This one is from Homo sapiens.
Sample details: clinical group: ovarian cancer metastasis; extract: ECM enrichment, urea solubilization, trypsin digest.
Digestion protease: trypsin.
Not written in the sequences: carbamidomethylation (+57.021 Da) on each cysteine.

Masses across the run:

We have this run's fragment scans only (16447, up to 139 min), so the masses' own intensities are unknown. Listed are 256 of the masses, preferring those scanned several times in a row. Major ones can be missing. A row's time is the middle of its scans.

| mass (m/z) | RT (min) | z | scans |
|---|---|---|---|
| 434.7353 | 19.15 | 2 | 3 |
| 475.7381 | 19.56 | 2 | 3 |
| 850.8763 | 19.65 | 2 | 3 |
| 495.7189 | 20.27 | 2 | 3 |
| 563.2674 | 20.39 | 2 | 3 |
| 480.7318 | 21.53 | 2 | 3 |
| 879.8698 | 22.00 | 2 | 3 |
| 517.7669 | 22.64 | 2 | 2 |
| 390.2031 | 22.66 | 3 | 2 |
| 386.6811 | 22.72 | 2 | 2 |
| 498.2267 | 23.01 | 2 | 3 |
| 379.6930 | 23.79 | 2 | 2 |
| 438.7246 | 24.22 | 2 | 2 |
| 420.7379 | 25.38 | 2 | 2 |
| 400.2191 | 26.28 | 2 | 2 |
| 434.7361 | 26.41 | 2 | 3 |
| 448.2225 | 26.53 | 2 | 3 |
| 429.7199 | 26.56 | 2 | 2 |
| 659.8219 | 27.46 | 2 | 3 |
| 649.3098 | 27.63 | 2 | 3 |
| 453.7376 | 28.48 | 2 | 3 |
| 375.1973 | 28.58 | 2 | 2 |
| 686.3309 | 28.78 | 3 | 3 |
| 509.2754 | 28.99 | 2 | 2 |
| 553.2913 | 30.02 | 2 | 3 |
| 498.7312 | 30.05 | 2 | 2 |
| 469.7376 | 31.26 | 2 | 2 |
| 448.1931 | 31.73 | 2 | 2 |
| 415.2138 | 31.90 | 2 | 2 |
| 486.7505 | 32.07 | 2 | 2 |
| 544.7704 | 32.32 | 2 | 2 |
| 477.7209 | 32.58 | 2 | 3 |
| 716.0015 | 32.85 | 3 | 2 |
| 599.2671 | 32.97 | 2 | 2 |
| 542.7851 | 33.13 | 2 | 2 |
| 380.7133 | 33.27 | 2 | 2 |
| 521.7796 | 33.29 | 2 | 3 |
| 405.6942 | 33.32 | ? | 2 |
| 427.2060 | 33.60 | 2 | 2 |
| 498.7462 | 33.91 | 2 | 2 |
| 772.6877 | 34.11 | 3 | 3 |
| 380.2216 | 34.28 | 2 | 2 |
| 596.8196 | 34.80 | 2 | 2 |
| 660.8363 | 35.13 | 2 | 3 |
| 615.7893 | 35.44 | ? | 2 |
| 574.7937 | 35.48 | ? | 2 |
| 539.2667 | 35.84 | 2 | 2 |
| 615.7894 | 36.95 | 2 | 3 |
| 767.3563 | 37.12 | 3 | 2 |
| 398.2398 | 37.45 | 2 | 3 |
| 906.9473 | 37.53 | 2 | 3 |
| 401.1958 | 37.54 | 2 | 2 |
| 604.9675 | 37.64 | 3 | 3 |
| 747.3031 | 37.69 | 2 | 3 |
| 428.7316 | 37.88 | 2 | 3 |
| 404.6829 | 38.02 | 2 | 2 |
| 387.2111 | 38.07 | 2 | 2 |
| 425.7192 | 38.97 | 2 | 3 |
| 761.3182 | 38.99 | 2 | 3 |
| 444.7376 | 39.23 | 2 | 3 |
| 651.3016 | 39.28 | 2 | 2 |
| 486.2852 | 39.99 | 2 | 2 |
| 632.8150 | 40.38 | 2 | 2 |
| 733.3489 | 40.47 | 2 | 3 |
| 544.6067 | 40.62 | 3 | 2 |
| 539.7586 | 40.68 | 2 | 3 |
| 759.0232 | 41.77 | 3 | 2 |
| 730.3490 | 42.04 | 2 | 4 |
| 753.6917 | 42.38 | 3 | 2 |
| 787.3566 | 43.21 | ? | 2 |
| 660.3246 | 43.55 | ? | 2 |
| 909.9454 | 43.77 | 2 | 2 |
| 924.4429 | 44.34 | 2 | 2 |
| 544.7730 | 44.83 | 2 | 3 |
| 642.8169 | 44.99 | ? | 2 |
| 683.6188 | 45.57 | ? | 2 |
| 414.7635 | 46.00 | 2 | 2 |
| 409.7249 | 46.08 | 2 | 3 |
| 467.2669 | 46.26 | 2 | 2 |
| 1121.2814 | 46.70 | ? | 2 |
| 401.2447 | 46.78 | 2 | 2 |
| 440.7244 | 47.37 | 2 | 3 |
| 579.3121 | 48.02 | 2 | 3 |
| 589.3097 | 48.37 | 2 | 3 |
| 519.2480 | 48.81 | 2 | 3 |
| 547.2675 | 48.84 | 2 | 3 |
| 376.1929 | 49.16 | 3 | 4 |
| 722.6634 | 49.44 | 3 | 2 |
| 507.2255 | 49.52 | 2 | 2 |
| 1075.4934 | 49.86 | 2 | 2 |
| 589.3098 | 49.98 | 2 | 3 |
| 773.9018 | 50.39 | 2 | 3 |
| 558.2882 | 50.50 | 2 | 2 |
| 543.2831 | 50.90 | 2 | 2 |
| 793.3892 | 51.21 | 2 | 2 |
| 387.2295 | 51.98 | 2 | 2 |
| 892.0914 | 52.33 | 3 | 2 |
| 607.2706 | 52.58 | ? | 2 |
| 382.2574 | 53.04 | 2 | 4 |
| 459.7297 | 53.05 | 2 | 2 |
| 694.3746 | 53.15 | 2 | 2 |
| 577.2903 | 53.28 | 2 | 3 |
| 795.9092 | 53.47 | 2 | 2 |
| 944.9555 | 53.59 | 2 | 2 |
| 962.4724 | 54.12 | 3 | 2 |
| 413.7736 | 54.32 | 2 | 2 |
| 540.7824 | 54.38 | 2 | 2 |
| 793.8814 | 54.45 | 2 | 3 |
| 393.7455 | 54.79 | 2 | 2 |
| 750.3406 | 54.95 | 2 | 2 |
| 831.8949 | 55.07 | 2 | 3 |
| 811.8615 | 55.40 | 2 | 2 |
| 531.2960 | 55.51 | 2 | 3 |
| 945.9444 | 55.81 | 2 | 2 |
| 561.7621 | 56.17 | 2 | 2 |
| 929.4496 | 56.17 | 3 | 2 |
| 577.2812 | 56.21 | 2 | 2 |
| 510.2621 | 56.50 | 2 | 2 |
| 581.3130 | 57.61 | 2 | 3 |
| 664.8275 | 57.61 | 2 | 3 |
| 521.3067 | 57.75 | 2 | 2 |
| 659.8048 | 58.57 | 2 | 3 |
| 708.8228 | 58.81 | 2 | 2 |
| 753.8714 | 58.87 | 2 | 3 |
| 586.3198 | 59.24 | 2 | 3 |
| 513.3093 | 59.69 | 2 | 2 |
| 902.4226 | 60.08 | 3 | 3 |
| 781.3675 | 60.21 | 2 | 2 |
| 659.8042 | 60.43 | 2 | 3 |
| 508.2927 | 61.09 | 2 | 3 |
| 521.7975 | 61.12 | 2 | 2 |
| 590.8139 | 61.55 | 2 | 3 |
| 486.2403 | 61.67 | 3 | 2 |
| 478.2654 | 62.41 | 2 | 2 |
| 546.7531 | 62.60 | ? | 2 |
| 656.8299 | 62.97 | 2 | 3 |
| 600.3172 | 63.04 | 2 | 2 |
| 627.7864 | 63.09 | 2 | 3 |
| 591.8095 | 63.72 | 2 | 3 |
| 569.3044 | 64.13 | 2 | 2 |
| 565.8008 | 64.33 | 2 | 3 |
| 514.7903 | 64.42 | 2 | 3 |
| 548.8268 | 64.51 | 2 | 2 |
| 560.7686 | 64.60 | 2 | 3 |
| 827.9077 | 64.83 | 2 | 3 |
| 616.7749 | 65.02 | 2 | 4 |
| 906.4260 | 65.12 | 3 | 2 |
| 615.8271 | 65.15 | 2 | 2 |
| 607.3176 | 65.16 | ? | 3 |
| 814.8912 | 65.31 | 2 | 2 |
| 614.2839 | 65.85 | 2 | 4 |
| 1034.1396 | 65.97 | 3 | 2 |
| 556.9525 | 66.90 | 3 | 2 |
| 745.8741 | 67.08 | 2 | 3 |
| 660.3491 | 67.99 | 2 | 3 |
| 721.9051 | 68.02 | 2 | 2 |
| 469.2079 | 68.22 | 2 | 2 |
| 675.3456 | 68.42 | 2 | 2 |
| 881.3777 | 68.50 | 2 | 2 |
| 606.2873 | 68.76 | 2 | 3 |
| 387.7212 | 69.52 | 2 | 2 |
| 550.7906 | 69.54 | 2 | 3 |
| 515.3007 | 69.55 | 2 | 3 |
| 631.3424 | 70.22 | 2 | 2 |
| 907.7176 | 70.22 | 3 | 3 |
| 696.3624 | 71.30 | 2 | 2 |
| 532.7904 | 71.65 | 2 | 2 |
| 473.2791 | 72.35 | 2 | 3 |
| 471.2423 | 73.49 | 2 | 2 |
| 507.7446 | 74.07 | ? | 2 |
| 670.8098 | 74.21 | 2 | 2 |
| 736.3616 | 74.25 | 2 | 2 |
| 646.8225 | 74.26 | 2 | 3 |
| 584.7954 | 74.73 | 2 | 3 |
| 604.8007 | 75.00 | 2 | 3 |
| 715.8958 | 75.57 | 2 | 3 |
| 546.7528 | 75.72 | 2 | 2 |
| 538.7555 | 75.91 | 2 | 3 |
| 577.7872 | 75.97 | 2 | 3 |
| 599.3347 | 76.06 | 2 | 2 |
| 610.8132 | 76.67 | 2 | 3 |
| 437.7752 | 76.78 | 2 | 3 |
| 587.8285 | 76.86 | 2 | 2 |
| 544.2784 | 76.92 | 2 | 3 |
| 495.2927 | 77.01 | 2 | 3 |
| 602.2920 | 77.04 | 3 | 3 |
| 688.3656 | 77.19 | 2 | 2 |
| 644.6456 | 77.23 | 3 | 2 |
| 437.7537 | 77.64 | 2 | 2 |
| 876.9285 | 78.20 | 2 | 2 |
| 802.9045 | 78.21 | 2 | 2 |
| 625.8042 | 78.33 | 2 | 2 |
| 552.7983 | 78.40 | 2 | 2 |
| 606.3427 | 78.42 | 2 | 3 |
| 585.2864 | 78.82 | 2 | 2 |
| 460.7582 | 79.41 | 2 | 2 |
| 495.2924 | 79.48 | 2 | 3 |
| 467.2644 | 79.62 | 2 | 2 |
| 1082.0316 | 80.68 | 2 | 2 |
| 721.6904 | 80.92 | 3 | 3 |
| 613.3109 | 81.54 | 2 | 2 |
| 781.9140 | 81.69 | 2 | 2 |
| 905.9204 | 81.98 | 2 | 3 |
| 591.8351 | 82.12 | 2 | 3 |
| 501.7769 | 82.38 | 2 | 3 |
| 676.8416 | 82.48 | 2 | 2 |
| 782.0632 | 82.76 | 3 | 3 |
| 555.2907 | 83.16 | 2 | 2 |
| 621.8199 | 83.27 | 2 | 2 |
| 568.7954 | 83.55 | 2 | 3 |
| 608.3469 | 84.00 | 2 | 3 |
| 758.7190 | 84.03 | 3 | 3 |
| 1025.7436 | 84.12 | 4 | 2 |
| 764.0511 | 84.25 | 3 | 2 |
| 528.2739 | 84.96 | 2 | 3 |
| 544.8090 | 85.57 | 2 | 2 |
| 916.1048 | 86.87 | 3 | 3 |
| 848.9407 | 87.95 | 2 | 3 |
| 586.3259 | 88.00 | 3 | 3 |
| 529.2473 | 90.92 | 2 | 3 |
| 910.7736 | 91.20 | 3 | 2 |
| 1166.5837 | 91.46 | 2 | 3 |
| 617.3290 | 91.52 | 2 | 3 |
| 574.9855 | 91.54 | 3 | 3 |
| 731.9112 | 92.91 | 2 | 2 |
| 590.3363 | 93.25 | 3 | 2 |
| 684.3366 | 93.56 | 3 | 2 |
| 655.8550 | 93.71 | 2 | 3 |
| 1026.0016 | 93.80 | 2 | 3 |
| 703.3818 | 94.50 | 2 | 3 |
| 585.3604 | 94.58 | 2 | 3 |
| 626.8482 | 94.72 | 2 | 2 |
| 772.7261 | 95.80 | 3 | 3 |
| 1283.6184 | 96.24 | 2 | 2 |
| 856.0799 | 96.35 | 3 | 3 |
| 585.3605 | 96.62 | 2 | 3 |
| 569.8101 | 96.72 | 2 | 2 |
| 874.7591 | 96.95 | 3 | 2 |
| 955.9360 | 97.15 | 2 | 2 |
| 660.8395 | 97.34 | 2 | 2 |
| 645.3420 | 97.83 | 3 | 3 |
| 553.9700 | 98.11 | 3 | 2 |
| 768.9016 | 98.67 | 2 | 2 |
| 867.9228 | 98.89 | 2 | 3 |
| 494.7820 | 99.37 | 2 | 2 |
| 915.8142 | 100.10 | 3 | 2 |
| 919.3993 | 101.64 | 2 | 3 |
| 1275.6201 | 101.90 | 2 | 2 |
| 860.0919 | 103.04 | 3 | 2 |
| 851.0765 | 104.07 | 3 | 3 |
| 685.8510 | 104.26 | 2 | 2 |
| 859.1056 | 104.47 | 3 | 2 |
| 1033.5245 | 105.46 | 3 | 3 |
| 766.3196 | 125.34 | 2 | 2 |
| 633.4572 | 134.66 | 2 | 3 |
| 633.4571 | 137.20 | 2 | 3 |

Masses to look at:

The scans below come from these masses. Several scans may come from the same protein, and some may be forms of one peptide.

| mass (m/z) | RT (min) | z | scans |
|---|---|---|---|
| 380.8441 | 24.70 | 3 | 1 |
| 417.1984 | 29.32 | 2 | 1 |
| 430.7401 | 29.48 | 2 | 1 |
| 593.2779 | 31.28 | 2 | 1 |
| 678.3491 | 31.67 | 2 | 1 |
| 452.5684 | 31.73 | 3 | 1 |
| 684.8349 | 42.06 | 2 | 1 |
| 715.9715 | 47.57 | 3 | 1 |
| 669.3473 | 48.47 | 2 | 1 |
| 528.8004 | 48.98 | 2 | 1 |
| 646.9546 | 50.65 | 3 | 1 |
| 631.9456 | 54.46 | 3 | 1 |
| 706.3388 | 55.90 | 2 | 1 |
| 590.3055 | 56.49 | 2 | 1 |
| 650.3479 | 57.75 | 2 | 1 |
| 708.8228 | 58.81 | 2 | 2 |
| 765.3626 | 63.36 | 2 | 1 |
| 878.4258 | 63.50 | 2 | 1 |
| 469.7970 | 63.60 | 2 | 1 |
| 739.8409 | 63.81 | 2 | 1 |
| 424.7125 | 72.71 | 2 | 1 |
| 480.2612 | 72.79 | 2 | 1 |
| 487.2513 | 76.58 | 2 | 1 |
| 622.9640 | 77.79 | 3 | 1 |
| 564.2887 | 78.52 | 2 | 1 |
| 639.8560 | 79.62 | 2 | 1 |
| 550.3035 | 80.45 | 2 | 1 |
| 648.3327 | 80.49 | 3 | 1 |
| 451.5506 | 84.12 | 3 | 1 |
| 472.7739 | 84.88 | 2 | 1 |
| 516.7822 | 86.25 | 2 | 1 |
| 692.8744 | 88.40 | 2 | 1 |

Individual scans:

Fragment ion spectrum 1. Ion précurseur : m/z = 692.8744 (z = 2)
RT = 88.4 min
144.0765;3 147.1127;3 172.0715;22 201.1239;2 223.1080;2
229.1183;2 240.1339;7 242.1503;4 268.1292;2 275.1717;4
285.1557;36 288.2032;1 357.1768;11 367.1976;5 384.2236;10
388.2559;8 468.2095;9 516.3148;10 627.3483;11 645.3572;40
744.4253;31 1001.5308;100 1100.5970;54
Putative peptide: [Carbamyl]-QLVEQVEQIQK
Estimated probability: 85%
Marked peaks: a1 (144.0765) | y1 (147.1127) | b1 (172.0715) | int(VE-CO) (201.1239) | int(VE) (229.1183) | int(QI) (242.1503) | b2-NH3 (268.1292) | y2 (275.1717) | b2 (285.1557) | int(VEQ) (357.1768) | b3-NH3 (367.1976) | b3 (384.2236) | y3 (388.2559) | y4 (516.3148) | y5-H2O (627.3483) | y5 (645.3572) | y6 (744.4253) | y8 (1001.5308) | y9 (1100.5970)

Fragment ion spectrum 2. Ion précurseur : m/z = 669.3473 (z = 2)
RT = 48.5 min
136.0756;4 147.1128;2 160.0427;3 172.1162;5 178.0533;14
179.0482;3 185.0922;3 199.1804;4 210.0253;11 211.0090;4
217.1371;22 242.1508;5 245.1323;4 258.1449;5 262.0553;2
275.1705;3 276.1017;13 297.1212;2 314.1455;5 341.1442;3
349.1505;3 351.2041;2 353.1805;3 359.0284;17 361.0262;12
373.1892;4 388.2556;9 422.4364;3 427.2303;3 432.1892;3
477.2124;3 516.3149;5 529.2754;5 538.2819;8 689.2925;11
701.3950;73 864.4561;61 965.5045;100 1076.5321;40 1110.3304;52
Putative peptide: MLQTYGQQLQK
Estimated probability: 99%
Marked peaks: Y immonium (136.0756) | y1 (147.1128) | a2 (217.1371) | int(LQ) (242.1508) | b2 (245.1323) | y2-NH3 (258.1449) | y2 (275.1705) | int(GQQ) (314.1455) | int(YGQ) (349.1505) | y6++ (351.2041) | b3 (373.1892) | y3 (388.2556) | int(GQQL) (427.2303) | int(YGQQ) (477.2124) | y4 (516.3149) | y9-H2O++ (538.2819) | y6 (701.3950) | y7 (864.4561) | y8 (965.5045) | y9-NH3 (1076.5321)

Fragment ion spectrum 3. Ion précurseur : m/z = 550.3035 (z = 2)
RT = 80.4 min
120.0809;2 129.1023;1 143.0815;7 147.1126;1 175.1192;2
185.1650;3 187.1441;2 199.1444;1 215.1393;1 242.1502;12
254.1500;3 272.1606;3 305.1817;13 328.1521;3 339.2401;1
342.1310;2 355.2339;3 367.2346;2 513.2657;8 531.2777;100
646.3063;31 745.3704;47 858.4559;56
Putative peptide: [Carbamyl]-VVIVDPETGK
Estimated probability: 85%
Marked peaks: y1-H2O (129.1023) | b1 (143.0815) | y1 (147.1126) | b2 (242.1502) | y3 (305.1817) | int(PET) (328.1521) | int(DPE) (342.1310) | b3 (355.2339) | y5-H2O (513.2657) | y5 (531.2777) | y6 (646.3063) | y7 (745.3704) | y8 (858.4559)

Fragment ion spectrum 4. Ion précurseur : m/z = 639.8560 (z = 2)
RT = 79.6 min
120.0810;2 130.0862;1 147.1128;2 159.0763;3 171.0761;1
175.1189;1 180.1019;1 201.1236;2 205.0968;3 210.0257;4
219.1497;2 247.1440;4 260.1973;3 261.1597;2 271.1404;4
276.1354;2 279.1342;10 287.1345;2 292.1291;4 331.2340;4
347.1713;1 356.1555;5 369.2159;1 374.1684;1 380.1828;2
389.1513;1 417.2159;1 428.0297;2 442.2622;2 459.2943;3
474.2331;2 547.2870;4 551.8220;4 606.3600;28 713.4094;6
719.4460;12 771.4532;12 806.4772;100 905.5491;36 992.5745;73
Putative peptide: TGQSVSLFQALK
Estimated probability: 99%
Marked peaks: F immonium (120.0810) | y1-NH3 (130.0862) | y1 (147.1128) | b2 (159.0763) | int(SL) (201.1236) | y2 (260.1973) | int(LF) (261.1597) | int(FQ) (276.1354) | b3 (287.1345) | y3 (331.2340) | int(FQA) (347.1713) | b4-H2O (356.1555) | b4 (374.1684) | y4-NH3 (442.2622) | y4 (459.2943) | y10-H2O++ (551.8220) | y5 (606.3600) | y6 (719.4460) | y7 (806.4772) | y8 (905.5491) | y9 (992.5745)

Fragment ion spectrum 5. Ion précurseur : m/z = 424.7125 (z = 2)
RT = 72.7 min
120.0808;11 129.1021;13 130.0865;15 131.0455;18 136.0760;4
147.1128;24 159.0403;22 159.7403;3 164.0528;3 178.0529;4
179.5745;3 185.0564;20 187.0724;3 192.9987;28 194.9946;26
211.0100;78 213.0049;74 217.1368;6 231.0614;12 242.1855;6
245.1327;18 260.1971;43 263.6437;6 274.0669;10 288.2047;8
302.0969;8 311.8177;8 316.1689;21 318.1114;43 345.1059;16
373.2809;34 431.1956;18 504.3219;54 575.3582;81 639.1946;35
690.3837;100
Putative peptide: [Carbamyl]-DDAMLLK
Estimated probability: 90%
Marked peaks: y1-H2O (129.1021) | y1-NH3 (130.0865) | a1 (131.0455) | y1 (147.1128) | b1 (159.0403) | int(DA) (187.0724) | int(ML-CO) (217.1368) | y2-H2O (242.1855) | int(ML) (245.1327) | y2 (260.1971) | b2 (274.0669) | int(AML) (316.1689) | int(DAM) (318.1114) | b3 (345.1059) | y3 (373.2809) | int(DAML) (431.1956) | y4 (504.3219) | y5 (575.3582) | y6 (690.3837)

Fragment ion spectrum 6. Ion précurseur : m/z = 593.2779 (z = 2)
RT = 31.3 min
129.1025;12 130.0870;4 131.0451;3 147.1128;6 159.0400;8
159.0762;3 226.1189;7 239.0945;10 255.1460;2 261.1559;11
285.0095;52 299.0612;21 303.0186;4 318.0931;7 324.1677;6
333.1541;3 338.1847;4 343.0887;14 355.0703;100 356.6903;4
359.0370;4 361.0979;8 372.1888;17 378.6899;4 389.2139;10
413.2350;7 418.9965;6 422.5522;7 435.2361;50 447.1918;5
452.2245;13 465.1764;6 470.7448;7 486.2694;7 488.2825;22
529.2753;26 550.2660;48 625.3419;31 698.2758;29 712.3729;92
Putative peptide: [Carbamyl]-DSDLSHVQNK
Estimated probability: 85%
Marked peaks: y1-H2O (129.1025) | y1-NH3 (130.0870) | a1 (131.0451) | y1 (147.1128) | b1 (159.0400) | y2 (261.1559) | int(SHV) (324.1677) | int(LSH) (338.1847) | b3-H2O (343.0887) | y6++ (356.6903) | b3 (361.0979) | y3-NH3 (372.1888) | y3 (389.2139) | y7++ (413.2350) | int(SHVQ) (452.2245) | y8++ (470.7448) | y4 (488.2825) | y5 (625.3419) | b6 (698.2758) | y6 (712.3729)

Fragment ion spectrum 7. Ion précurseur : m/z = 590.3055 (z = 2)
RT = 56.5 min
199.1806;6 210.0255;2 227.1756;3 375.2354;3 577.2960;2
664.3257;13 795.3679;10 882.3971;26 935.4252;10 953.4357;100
Putative peptide: LIASMSSDSLR
Estimated probability: 99%
Marked peaks: a2 (199.1806) | b2 (227.1756) | y3 (375.2354) | y5 (577.2960) | y6 (664.3257) | y7 (795.3679) | y8 (882.3971) | y9-H2O (935.4252) | y9 (953.4357)

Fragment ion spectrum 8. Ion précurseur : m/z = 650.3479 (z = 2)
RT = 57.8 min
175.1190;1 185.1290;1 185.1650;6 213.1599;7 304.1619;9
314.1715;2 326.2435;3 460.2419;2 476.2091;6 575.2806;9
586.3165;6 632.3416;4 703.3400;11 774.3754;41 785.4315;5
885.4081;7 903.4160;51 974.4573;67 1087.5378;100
Putative peptide: LVLAEAQVGDER
Estimated probability: 99%
Marked peaks: y1 (175.1190) | int(LA) (185.1290) | a2 (185.1650) | b2 (213.1599) | y2 (304.1619) | int(LAE) (314.1715) | b3 (326.2435) | y4 (476.2091) | y5 (575.2806) | y6 (703.3400) | y7 (774.3754) | y8-H2O (885.4081) | y8 (903.4160) | y9 (974.4573) | y10 (1087.5378)

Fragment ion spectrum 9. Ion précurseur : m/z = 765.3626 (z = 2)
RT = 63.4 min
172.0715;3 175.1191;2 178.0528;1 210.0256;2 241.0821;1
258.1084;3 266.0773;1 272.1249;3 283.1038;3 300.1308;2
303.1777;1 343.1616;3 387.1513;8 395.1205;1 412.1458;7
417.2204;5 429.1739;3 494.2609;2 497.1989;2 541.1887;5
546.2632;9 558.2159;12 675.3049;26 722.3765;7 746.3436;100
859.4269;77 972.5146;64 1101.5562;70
Putative peptide: [Carbamyl]-QQEELLAEENQR
Estimated probability: 80%
Marked peaks: b1 (172.0715) | y1 (175.1191) | int(QE) (258.1084) | b2-NH3 (283.1038) | b2 (300.1308) | y2 (303.1777) | int(QEE) (387.1513) | b3-NH3 (412.1458) | y3 (417.2204) | b3 (429.1739) | b4-NH3 (541.1887) | y4 (546.2632) | b4 (558.2159) | y5 (675.3049) | y6 (746.3436) | y7 (859.4269) | y8 (972.5146) | y9 (1101.5562)

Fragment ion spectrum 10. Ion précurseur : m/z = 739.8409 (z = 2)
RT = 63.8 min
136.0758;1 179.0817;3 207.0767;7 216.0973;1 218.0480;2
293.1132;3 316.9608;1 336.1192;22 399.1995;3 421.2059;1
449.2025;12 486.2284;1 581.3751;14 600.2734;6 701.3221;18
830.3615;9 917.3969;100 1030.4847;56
Putative peptide: [Carbamyl]-YELISETGGSHDK
Estimated probability: 85%
Marked peaks: Y immonium (136.0758) | a1 (179.0817) | b1 (207.0767) | int(TGG) (216.0973) | b2 (336.1192) | y3 (399.1995) | a3 (421.2059) | b3 (449.2025) | y4 (486.2284) | y6 (600.2734) | y7 (701.3221) | y8 (830.3615) | y9 (917.3969) | y10 (1030.4847)

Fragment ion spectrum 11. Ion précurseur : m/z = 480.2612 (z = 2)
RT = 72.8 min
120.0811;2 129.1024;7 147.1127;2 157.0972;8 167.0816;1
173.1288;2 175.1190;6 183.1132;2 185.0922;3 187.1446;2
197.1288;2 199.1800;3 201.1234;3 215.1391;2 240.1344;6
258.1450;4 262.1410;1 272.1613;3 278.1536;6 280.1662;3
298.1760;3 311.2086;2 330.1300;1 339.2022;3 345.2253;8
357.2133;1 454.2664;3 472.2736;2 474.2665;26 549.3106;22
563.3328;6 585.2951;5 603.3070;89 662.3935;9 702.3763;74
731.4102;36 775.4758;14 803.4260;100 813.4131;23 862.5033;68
Putative peptide: [Carbamyl]-LTVEEAVR
Estimated probability: 90%
Marked peaks: a1 (129.1024) | b1 (157.0972) | int(TV-CO) (173.1288) | y1 (175.1190) | int(TV-H2O) (183.1132) | int(TV) (201.1234) | b2-H2O (240.1344) | b2 (258.1450) | int(EEA) (330.1300) | b3-H2O (339.2022) | y3 (345.2253) | b3 (357.2133) | y4 (474.2665) | y5-H2O (585.2951) | y5 (603.3070) | y6 (702.3763) | y7 (803.4260)

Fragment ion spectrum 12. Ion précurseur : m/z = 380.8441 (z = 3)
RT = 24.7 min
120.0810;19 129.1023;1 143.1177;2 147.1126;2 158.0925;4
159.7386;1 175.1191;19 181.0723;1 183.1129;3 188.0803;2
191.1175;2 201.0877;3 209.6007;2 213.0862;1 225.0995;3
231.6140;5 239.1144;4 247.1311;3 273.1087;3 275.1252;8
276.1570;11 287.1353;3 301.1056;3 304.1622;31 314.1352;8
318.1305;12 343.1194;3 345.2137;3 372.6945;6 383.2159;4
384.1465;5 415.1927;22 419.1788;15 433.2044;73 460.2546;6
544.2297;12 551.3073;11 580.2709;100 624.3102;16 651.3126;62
Putative peptide: [Carbamyl]-HHTAAFEER
Estimated probability: 90%
Marked peaks: F immonium (120.0810) | y1-NH3 (158.0925) | y1 (175.1191) | b1 (181.0723) | b3-H2O++ (201.0877) | int(HT) (239.1144) | y2-NH3 (287.1353) | y2 (304.1622) | b2 (318.1305) | y3-H2O (415.1927) | b3 (419.1788) | y3 (433.2044) | y4 (580.2709) | y5 (651.3126)

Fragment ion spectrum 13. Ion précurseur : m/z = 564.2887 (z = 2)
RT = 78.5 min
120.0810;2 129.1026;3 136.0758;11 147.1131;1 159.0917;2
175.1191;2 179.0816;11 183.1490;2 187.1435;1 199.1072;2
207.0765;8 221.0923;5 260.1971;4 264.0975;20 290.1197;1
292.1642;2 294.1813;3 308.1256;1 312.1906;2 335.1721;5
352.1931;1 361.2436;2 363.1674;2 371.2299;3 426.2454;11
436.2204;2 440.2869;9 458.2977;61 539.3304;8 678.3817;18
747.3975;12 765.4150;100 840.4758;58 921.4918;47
Putative peptide: [Carbamyl]-YGVSGYPTLK
Estimated probability: 85%
Marked peaks: y1-H2O (129.1026) | Y immonium (136.0758) | y1 (147.1131) | a1 (179.0816) | int(PT) (199.1072) | b1 (207.0765) | int(GY) (221.0923) | y2 (260.1971) | b2 (264.0975) | int(PTL-H2O) (294.1813) | int(SGY) (308.1256) | int(PTL) (312.1906) | a3 (335.1721) | y3 (361.2436) | b3 (363.1674) | y4-H2O (440.2869) | y4 (458.2977) | y6 (678.3817) | y7-H2O (747.3975) | y7 (765.4150)

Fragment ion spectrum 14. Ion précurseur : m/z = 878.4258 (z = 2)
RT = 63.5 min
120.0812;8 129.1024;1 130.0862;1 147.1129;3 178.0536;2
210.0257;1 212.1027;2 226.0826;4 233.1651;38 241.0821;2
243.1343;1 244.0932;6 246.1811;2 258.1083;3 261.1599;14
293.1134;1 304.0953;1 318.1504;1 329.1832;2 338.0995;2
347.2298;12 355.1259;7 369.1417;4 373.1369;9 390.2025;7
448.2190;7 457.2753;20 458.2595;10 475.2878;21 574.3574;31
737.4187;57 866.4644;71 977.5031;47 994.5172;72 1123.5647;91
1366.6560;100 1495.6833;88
Putative peptide: FIENEEQEYVQTVK
Estimated probability: 99%
Marked peaks: F immonium (120.0812) | y1-H2O (129.1024) | y1-NH3 (130.0862) | y1 (147.1129) | int(EN-H2O) (226.0826) | a2 (233.1651) | int(IE) (243.1343) | int(EN) (244.0932) | y2 (246.1811) | int(EQ) (258.1083) | b2 (261.1599) | int(EY) (293.1134) | int(VQT) (329.1832) | y3 (347.2298) | int(ENE-H2O) (355.1259) | int(ENE) (373.1369) | b3 (390.2025) | y4-H2O (457.2753) | y4-NH3 (458.2595) | y4 (475.2878) | y5 (574.3574) | y6 (737.4187) | y7 (866.4644) | y8-NH3 (977.5031) | y8 (994.5172) | y9 (1123.5647) | y11 (1366.6560) | y12 (1495.6833)

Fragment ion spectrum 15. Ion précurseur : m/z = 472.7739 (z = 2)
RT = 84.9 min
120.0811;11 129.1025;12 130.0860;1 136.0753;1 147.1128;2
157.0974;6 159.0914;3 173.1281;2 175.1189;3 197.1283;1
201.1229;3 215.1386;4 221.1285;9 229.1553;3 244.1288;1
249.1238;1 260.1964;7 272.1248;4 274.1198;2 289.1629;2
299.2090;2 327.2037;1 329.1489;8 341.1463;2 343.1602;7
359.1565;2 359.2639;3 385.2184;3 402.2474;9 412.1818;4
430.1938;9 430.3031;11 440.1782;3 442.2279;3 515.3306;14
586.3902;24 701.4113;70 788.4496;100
Putative peptide: [Carbamyl]-LSDGVAVLK
Estimated probability: 75%
Marked peaks: a1 (129.1025) | y1-NH3 (130.0860) | y1 (147.1128) | b1 (157.0974) | b2 (244.1288) | y2 (260.1964) | int(DGV) (272.1248) | int(GVAV) (327.2037) | b3-H2O (341.1463) | int(DGVA) (343.1602) | b3 (359.1565) | y3 (359.2639) | y4 (430.3031) | y6 (586.3902) | y7 (701.4113) | y8 (788.4496)

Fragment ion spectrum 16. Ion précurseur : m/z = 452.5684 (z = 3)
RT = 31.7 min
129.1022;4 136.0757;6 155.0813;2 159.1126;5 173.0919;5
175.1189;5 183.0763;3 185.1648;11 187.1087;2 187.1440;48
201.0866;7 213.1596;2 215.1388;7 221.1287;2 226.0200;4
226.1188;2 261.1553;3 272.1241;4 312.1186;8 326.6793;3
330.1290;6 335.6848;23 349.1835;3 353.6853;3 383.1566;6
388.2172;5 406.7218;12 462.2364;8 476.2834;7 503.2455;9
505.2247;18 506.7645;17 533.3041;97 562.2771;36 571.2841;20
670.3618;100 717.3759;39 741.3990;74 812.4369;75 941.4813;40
Putative peptide: TIEAEAAHGTVTR
Estimated probability: 99%
Marked peaks: int(EA-CO) (173.0919) | y1 (175.1189) | int(EA-H2O) (183.0763) | a2 (187.1440) | int(EA) (201.0866) | b2 (215.1388) | int(AEA) (272.1241) | int(EAE-H2O) (312.1186) | y6-H2O++ (326.6793) | int(EAE) (330.1290) | y6++ (335.6848) | y8++ (406.7218) | y9-H2O++ (462.2364) | y4 (476.2834) | y10++ (506.7645) | y5 (533.3041) | y11-H2O++ (562.2771) | y11++ (571.2841) | y6 (670.3618) | y7 (741.3990) | y8 (812.4369) | y9 (941.4813)

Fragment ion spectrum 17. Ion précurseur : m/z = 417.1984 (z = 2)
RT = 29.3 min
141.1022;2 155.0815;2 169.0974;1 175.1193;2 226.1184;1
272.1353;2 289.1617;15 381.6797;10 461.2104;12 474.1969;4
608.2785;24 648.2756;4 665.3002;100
Putative peptide: APGFGDNR
Estimated probability: 99%
Marked peaks: a2 (141.1022) | int(PG) (155.0815) | b2 (169.0974) | y1 (175.1193) | b3 (226.1184) | y2-NH3 (272.1353) | y2 (289.1617) | y7++ (381.6797) | y4 (461.2104) | int(PGFGD) (474.1969) | y5 (608.2785) | y6-NH3 (648.2756) | y6 (665.3002)

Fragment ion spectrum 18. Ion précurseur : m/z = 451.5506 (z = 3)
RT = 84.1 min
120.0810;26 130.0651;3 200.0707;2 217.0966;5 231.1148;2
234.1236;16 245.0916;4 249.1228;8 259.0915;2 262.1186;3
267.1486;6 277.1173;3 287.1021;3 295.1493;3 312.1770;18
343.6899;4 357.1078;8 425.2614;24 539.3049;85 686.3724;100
Putative peptide: NFEEFFNLHR
Estimated probability: 99%
Marked peaks: F immonium (120.0810) | a2 (234.1236) | b2-NH3 (245.0916) | int(FE-CO) (249.1228) | int(EE) (259.0915) | b2 (262.1186) | int(FE) (277.1173) | y2-NH3 (295.1493) | y2 (312.1770) | y5++ (343.6899) | y3 (425.2614) | y4 (539.3049) | y5 (686.3724)

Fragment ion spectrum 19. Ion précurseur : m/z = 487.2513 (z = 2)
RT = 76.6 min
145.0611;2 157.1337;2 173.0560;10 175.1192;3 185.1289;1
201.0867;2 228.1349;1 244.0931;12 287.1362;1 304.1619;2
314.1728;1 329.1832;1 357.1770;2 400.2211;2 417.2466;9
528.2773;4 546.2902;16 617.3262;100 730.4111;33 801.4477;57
Putative peptide: [Carbamyl]-EAIAELER
Estimated probability: 90%
Marked peaks: a1 (145.0611) | int(AI-CO) (157.1337) | b1 (173.0560) | y1 (175.1192) | int(AI) (185.1289) | int(AE) (201.0867) | b2 (244.0931) | y2-NH3 (287.1362) | y2 (304.1619) | int(IAE) (314.1728) | a3 (329.1832) | b3 (357.1770) | y3-NH3 (400.2211) | y3 (417.2466) | y4-H2O (528.2773) | y4 (546.2902) | y5 (617.3262) | y6 (730.4111) | y7 (801.4477)

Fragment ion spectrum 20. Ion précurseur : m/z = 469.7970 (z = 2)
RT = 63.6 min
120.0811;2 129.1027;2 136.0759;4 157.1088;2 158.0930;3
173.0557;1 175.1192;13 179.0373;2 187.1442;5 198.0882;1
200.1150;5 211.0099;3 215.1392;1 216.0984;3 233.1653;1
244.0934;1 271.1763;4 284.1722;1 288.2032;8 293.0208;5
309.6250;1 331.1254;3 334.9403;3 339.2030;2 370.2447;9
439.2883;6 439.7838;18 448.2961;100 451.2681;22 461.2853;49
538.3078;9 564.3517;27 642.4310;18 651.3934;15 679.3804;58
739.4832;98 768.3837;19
Putative peptide: [Carbamyl]-RPGALLLR
Estimated probability: 85%
Marked peaks: y1-H2O (157.1088) | y1-NH3 (158.0930) | y1 (175.1192) | b1 (200.1150) | y2-NH3 (271.1763) | y2 (288.2032) | int(PGAL) (339.2030) | y7++ (370.2447) | parent-NH3++ (461.2853) | b5 (538.3078) | y6 (642.4310) | b6 (651.3934) | y7 (739.4832)

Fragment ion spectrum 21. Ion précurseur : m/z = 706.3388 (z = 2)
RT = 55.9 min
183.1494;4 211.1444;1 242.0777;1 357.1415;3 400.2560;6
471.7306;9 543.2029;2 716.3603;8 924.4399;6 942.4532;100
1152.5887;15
Putative peptide: [Carbamyl]-SEPIPESNDGPVK
Estimated probability: 40%
Marked peaks: int(PI-CO) (183.1494) | int(PI) (211.1444) | b2-H2O (242.0777) | b3 (357.1415) | y4 (400.2560) | y9++ (471.7306) | int(PESND) (543.2029) | y7 (716.3603) | y9-H2O (924.4399) | y9 (942.4532) | y11 (1152.5887)

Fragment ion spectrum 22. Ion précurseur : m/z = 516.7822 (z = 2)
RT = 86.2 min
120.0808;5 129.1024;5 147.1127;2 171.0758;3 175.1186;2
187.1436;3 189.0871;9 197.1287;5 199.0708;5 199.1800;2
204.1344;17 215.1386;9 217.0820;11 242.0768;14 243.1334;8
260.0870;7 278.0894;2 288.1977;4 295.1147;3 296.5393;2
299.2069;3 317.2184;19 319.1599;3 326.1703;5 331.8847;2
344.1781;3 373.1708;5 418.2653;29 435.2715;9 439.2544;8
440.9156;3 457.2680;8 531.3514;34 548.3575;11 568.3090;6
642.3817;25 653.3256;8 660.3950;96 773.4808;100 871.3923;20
Putative peptide: [Carbamyl]-SELELTLGK
Estimated probability: 85%
Marked peaks: y1-H2O (129.1024) | y1 (147.1127) | int(LT-CO) (187.1436) | int(LT-H2O) (197.1287) | y2 (204.1344) | int(LT) (215.1386) | b2-H2O (242.0768) | int(EL) (243.1334) | b2 (260.0870) | y3-H2O (299.2069) | y3 (317.2184) | b3 (373.1708) | y4 (418.2653) | int(LELT) (457.2680) | y5 (531.3514) | y6-H2O (642.3817) | y6 (660.3950) | y7 (773.4808)

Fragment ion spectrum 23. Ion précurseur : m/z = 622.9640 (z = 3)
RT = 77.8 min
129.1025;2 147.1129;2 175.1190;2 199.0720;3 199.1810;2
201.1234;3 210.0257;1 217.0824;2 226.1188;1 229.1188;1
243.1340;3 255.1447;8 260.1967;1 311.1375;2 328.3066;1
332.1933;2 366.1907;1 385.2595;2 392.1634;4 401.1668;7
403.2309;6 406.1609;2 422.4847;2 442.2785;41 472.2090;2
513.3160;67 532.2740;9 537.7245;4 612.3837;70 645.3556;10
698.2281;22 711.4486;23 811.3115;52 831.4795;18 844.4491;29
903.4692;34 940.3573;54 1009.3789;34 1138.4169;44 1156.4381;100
Putative peptide: [Carbamyl]-GQDHCGIESEVVAGIPR
Estimated probability: 75%
Marked peaks: y1 (175.1190) | int(ES-H2O) (199.0720) | int(EV-CO) (201.1234) | int(ES) (217.0824) | int(EV) (229.1188) | int(IE) (243.1340) | y2-NH3 (255.1447) | y3 (385.2595) | b7++ (406.1609) | y4 (442.2785) | y5 (513.3160) | y6 (612.3837) | b6 (698.2281) | y7 (711.4486) | b7 (811.3115) | b8 (940.3573) | b9-H2O (1009.3789) | b10-H2O (1138.4169) | b10 (1156.4381)

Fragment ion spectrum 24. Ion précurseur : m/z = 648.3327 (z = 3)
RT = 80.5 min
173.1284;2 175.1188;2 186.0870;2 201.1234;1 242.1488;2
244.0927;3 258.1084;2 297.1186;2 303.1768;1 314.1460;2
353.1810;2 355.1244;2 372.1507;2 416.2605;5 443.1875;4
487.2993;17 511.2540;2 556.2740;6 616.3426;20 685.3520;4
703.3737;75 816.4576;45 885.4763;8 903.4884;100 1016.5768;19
Putative peptide: GQQEIQDQLSLSEALQR
Estimated probability: 99%
Marked peaks: int(LS-CO) (173.1284) | y1 (175.1188) | b2 (186.0870) | int(LS) (201.1234) | int(IQ) (242.1488) | int(QD) (244.0927) | int(QE) (258.1084) | b3-NH3 (297.1186) | y2 (303.1768) | b3 (314.1460) | int(QDQ) (372.1507) | y3 (416.2605) | b4 (443.1875) | y4 (487.2993) | b5 (556.2740) | y5 (616.3426) | y6 (703.3737) | y7 (816.4576) | y8-H2O (885.4763) | y8 (903.4884) | y9 (1016.5768)

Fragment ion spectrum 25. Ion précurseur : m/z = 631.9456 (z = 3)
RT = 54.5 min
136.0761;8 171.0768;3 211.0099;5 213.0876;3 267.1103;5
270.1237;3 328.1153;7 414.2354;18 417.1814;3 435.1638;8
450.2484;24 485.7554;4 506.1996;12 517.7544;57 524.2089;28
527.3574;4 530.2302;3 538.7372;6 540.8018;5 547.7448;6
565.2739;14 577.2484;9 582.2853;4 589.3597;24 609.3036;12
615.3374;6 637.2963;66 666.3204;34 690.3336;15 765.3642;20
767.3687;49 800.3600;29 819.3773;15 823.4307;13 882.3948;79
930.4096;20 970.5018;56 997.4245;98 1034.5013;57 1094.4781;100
Putative peptide: EHEGAIYPDN[Deamidated]TTDFQR
Estimated probability: 99%
Marked peaks: Y immonium (136.0761) | int(PD) (213.0876) | b2 (267.1103) | int(PDN[Deamidated]) (328.1153) | b4-H2O (435.1638) | y3 (450.2484) | b5-H2O (506.1996) | b5 (524.2089) | y9-H2O++ (538.7372) | y9++ (547.7448) | y4 (565.2739) | a6 (609.3036) | b6 (637.2963) | y5 (666.3204) | y6 (767.3687) | b7 (800.3600) | y7 (882.3948) | y8 (997.4245) | y9 (1094.4781)

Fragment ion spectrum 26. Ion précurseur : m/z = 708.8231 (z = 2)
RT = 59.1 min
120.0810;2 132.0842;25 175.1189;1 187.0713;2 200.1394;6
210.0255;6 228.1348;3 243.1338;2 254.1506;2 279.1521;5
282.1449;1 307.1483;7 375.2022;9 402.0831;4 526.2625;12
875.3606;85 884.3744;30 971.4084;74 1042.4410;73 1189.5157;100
Putative peptide: NLFASGEGDYSTR
Estimated probability: 99%
Marked peaks: F immonium (120.0810) | y1 (175.1189) | int(GE) (187.0713) | a2 (200.1394) | b2 (228.1348) | b3 (375.2022) | y4 (526.2625) | y8 (884.3744) | y9 (971.4084) | y10 (1042.4410) | y11 (1189.5157)

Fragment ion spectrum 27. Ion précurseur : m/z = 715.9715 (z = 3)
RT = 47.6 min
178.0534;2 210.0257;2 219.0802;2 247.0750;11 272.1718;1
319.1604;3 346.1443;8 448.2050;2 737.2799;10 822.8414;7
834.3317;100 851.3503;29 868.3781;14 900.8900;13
Putative peptide: MDVVGTGQCHNIPCEEGDK
Estimated probability: 90%
Marked peaks: a2 (219.0802) | b2 (247.0750) | y3 (319.1604) | b3 (346.1443) | y4 (448.2050) | y6 (737.2799) | y14++ (822.8414) | y7 (834.3317) | y15++ (851.3503) | y16++ (900.8900)

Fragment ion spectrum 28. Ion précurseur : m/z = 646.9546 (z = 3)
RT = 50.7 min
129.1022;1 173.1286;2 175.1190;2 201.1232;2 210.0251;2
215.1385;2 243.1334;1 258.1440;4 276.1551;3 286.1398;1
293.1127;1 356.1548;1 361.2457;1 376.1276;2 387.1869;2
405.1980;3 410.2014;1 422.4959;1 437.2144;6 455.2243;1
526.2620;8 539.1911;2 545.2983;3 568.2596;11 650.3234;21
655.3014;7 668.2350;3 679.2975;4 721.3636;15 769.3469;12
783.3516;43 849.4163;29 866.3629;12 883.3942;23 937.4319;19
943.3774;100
Putative peptide: NPGSVAENNLCSQYEEK
Estimated probability: 99%
Marked peaks: y1-H2O (129.1022) | y2-H2O (258.1440) | y2 (276.1551) | int(YE) (293.1127) | b4 (356.1548) | int(CSQ) (376.1276) | y3-H2O (387.1869) | y3 (405.1980) | b5-H2O (437.2144) | b5 (455.2243) | b6 (526.2620) | int(CSQY) (539.1911) | y4 (568.2596) | b7 (655.3014) | y5-NH3 (679.2975) | b8 (769.3469) | y6 (783.3516) | b9-NH3 (866.3629) | b9 (883.3942) | y7 (943.3774)

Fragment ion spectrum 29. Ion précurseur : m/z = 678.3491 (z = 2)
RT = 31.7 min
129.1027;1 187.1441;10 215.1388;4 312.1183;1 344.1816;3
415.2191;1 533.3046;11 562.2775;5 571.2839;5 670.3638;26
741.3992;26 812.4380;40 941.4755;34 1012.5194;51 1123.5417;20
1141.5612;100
The same neutral mass as scan 16, at another charge and at about the same time. Shared peaks include scan 16's b2, y5, y6, y7, y8, y9 and y11++.
Putative peptide: TIEAEAAHGTVTR
Estimated probability: 99%
Marked peaks: a2 (187.1441) | b2 (215.1388) | b3 (344.1816) | b4 (415.2191) | y5 (533.3046) | y11-H2O++ (562.2775) | y11++ (571.2839) | y6 (670.3638) | y7 (741.3992) | y8 (812.4380) | y9 (941.4755) | y10 (1012.5194) | y11-H2O (1123.5417) | y11 (1141.5612)

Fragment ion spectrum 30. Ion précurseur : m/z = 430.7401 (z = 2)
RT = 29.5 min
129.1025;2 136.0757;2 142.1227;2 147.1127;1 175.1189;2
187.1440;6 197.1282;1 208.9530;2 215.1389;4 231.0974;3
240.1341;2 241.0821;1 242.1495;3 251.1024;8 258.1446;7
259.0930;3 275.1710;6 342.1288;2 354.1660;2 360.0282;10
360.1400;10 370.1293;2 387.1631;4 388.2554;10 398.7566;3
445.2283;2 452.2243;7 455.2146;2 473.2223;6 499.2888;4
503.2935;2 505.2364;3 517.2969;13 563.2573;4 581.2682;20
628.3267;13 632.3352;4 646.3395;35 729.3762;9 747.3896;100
Putative peptide: ITEELQK
Estimated probability: 99%
Marked peaks: y1-H2O (129.1025) | y1 (147.1127) | a2 (187.1440) | b2-H2O (197.1282) | b2 (215.1389) | int(TE) (231.0974) | int(EE-H2O) (241.0821) | int(LQ) (242.1495) | y2-NH3 (258.1446) | int(EE) (259.0930) | y2 (275.1710) | int(TEE-H2O) (342.1288) | int(TEE) (360.1400) | y3 (388.2554) | a4 (445.2283) | b4-H2O (455.2146) | b4 (473.2223) | y4-H2O (499.2888) | y4 (517.2969) | y5-H2O (628.3267) | y5 (646.3395) | y6-H2O (729.3762) | y6 (747.3896)

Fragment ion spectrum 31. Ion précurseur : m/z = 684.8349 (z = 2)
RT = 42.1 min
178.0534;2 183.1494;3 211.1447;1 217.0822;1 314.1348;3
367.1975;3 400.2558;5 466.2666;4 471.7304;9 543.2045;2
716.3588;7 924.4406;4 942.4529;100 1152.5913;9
Putative peptide: SEPIPESNDGPVK
Estimated probability: 90%
Marked peaks: int(PI-CO) (183.1494) | int(PI) (211.1447) | b2 (217.0822) | b3 (314.1348) | y4 (400.2558) | y9++ (471.7304) | int(PESND) (543.2045) | y7 (716.3588) | y9-H2O (924.4406) | y9 (942.4529) | y11 (1152.5913)

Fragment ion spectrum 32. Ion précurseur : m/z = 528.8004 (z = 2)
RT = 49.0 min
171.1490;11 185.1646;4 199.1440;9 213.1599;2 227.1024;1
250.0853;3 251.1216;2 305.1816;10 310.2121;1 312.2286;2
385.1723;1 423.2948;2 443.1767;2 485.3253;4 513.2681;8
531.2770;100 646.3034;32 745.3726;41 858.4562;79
Relative to scan 3, the neutral mass is about 43.01 Da lighter. The peaks in common include scan 3's y3, y5, y6, y7 and y8. Moved by the same mass: that scan's b2 to 199.1440, b3 to 312.2286.
Putative peptide: VVIVDPETGK
Estimated probability: 99%
Marked peaks: a2 (171.1490) | int(VI-CO) (185.1646) | b2 (199.1440) | int(VI) (213.1599) | int(PE) (227.1024) | y3 (305.1816) | b3 (312.2286) | int(PETG) (385.1723) | int(DPET) (443.1767) | y5-H2O (513.2681) | y5 (531.2770) | y6 (646.3034) | y7 (745.3726) | y8 (858.4562)

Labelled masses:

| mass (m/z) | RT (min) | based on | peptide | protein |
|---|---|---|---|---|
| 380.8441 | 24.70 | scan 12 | [Carbamyl]-HHTAAFEER | PLEC |
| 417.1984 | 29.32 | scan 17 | APGFGDNR | HSPD1 |
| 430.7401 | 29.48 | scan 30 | ITEELQK | MX1 (or a close relative) |
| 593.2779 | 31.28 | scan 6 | [Carbamyl]-DSDLSHVQNK | SYNCRIP |
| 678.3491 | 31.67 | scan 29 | TIEAEAAHGTVTR | IDH2 |
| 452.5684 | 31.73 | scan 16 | TIEAEAAHGTVTR | IDH2 |
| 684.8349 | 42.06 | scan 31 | SEPIPESNDGPVK | PDIA3 |
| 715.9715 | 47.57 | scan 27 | MDVVGTGQCHNIPCEEGDK | IFI16 |
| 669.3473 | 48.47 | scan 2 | MLQTYGQQLQK | MX1 |
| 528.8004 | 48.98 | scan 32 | VVIVDPETGK | PLEC |
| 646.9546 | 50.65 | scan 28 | NPGSVAENNLCSQYEEK | MX1 |
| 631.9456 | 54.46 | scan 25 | EHEGAIYPDN[Deamidated]TTDFQR | CP |
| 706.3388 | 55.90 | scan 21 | [Carbamyl]-SEPIPESNDGPVK (only a guess) | PDIA3, if the peptide is right |
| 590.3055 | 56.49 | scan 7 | LIASMSSDSLR | F13A1 |
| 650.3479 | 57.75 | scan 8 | LVLAEAQVGDER | BCAM |
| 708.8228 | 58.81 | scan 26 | NLFASGEGDYSTR | P4HA1 |
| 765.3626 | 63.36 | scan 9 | [Carbamyl]-QQEELLAEENQR (uncertain) | PLEC, if the peptide is right |
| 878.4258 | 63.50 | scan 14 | FIENEEQEYVQTVK | ANXA1 |
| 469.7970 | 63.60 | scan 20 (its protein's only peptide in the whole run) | [Carbamyl]-RPGALLLR | TAPBP (rests on one peptide) |
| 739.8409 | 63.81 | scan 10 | [Carbamyl]-YELISETGGSHDK | ILF3 (or a close relative) |
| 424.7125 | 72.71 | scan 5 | [Carbamyl]-DDAMLLK | HSPD1 |
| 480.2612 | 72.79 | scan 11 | [Carbamyl]-LTVEEAVR | PLEC (or a close relative) |
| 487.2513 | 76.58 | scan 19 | [Carbamyl]-EAIAELER | PLEC |
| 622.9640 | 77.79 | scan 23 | [Carbamyl]-GQDHCGIESEVVAGIPR (uncertain) | CTSB, if the peptide is right |
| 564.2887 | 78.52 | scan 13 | [Carbamyl]-YGVSGYPTLK | PDIA3 |
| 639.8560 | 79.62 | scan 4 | TGQSVSLFQALK | PLEC |
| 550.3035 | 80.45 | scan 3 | [Carbamyl]-VVIVDPETGK | PLEC |
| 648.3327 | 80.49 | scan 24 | GQQEIQDQLSLSEALQR | MX1 |
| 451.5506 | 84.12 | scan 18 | NFEEFFNLHR | MX1 |
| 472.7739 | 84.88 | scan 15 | [Carbamyl]-LSDGVAVLK (uncertain) | HSPD1, if the peptide is right |
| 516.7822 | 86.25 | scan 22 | [Carbamyl]-SELELTLGK | PLEC |
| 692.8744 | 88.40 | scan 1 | [Carbamyl]-QLVEQVEQIQK | TMED9 |

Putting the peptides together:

- Scans 2, 18, 24, 28 and 30: 5 peptides of Interferon-induced GTP-binding protein Mx1 (MX1, P20591). These scans cover residues 32-48, 282-298, 353-359, 491-500 and 604-614 of its 662 residues. 1 of the peptides could also come from a close relative.
- Scans 3, 4, 11, 12, 19, 22 and 32: 6 peptides of Plectin (PLEC, Q15149). These scans cover residues 434-442, 1202-1210, 2587-2594, 3247-3258, 4122-4129 and 4278-4287 of its 4684 residues. 1 of the peptides could also come from a close relative. Scan 9 may belong here too.
- Scans 5 and 17: 2 peptides of 60 kDa heat shock protein, mitochondrial (HSPD1, P10809). These scans cover residues 302-309 and 353-359 of its 573 residues. Scan 15 may belong here too.
- Scans 13 and 31: 2 peptides of Protein disulfide-isomerase A3 (PDIA3, P30101). These scans cover residues 95-104 and 367-379 of its 505 residues. Scan 21 may belong here too.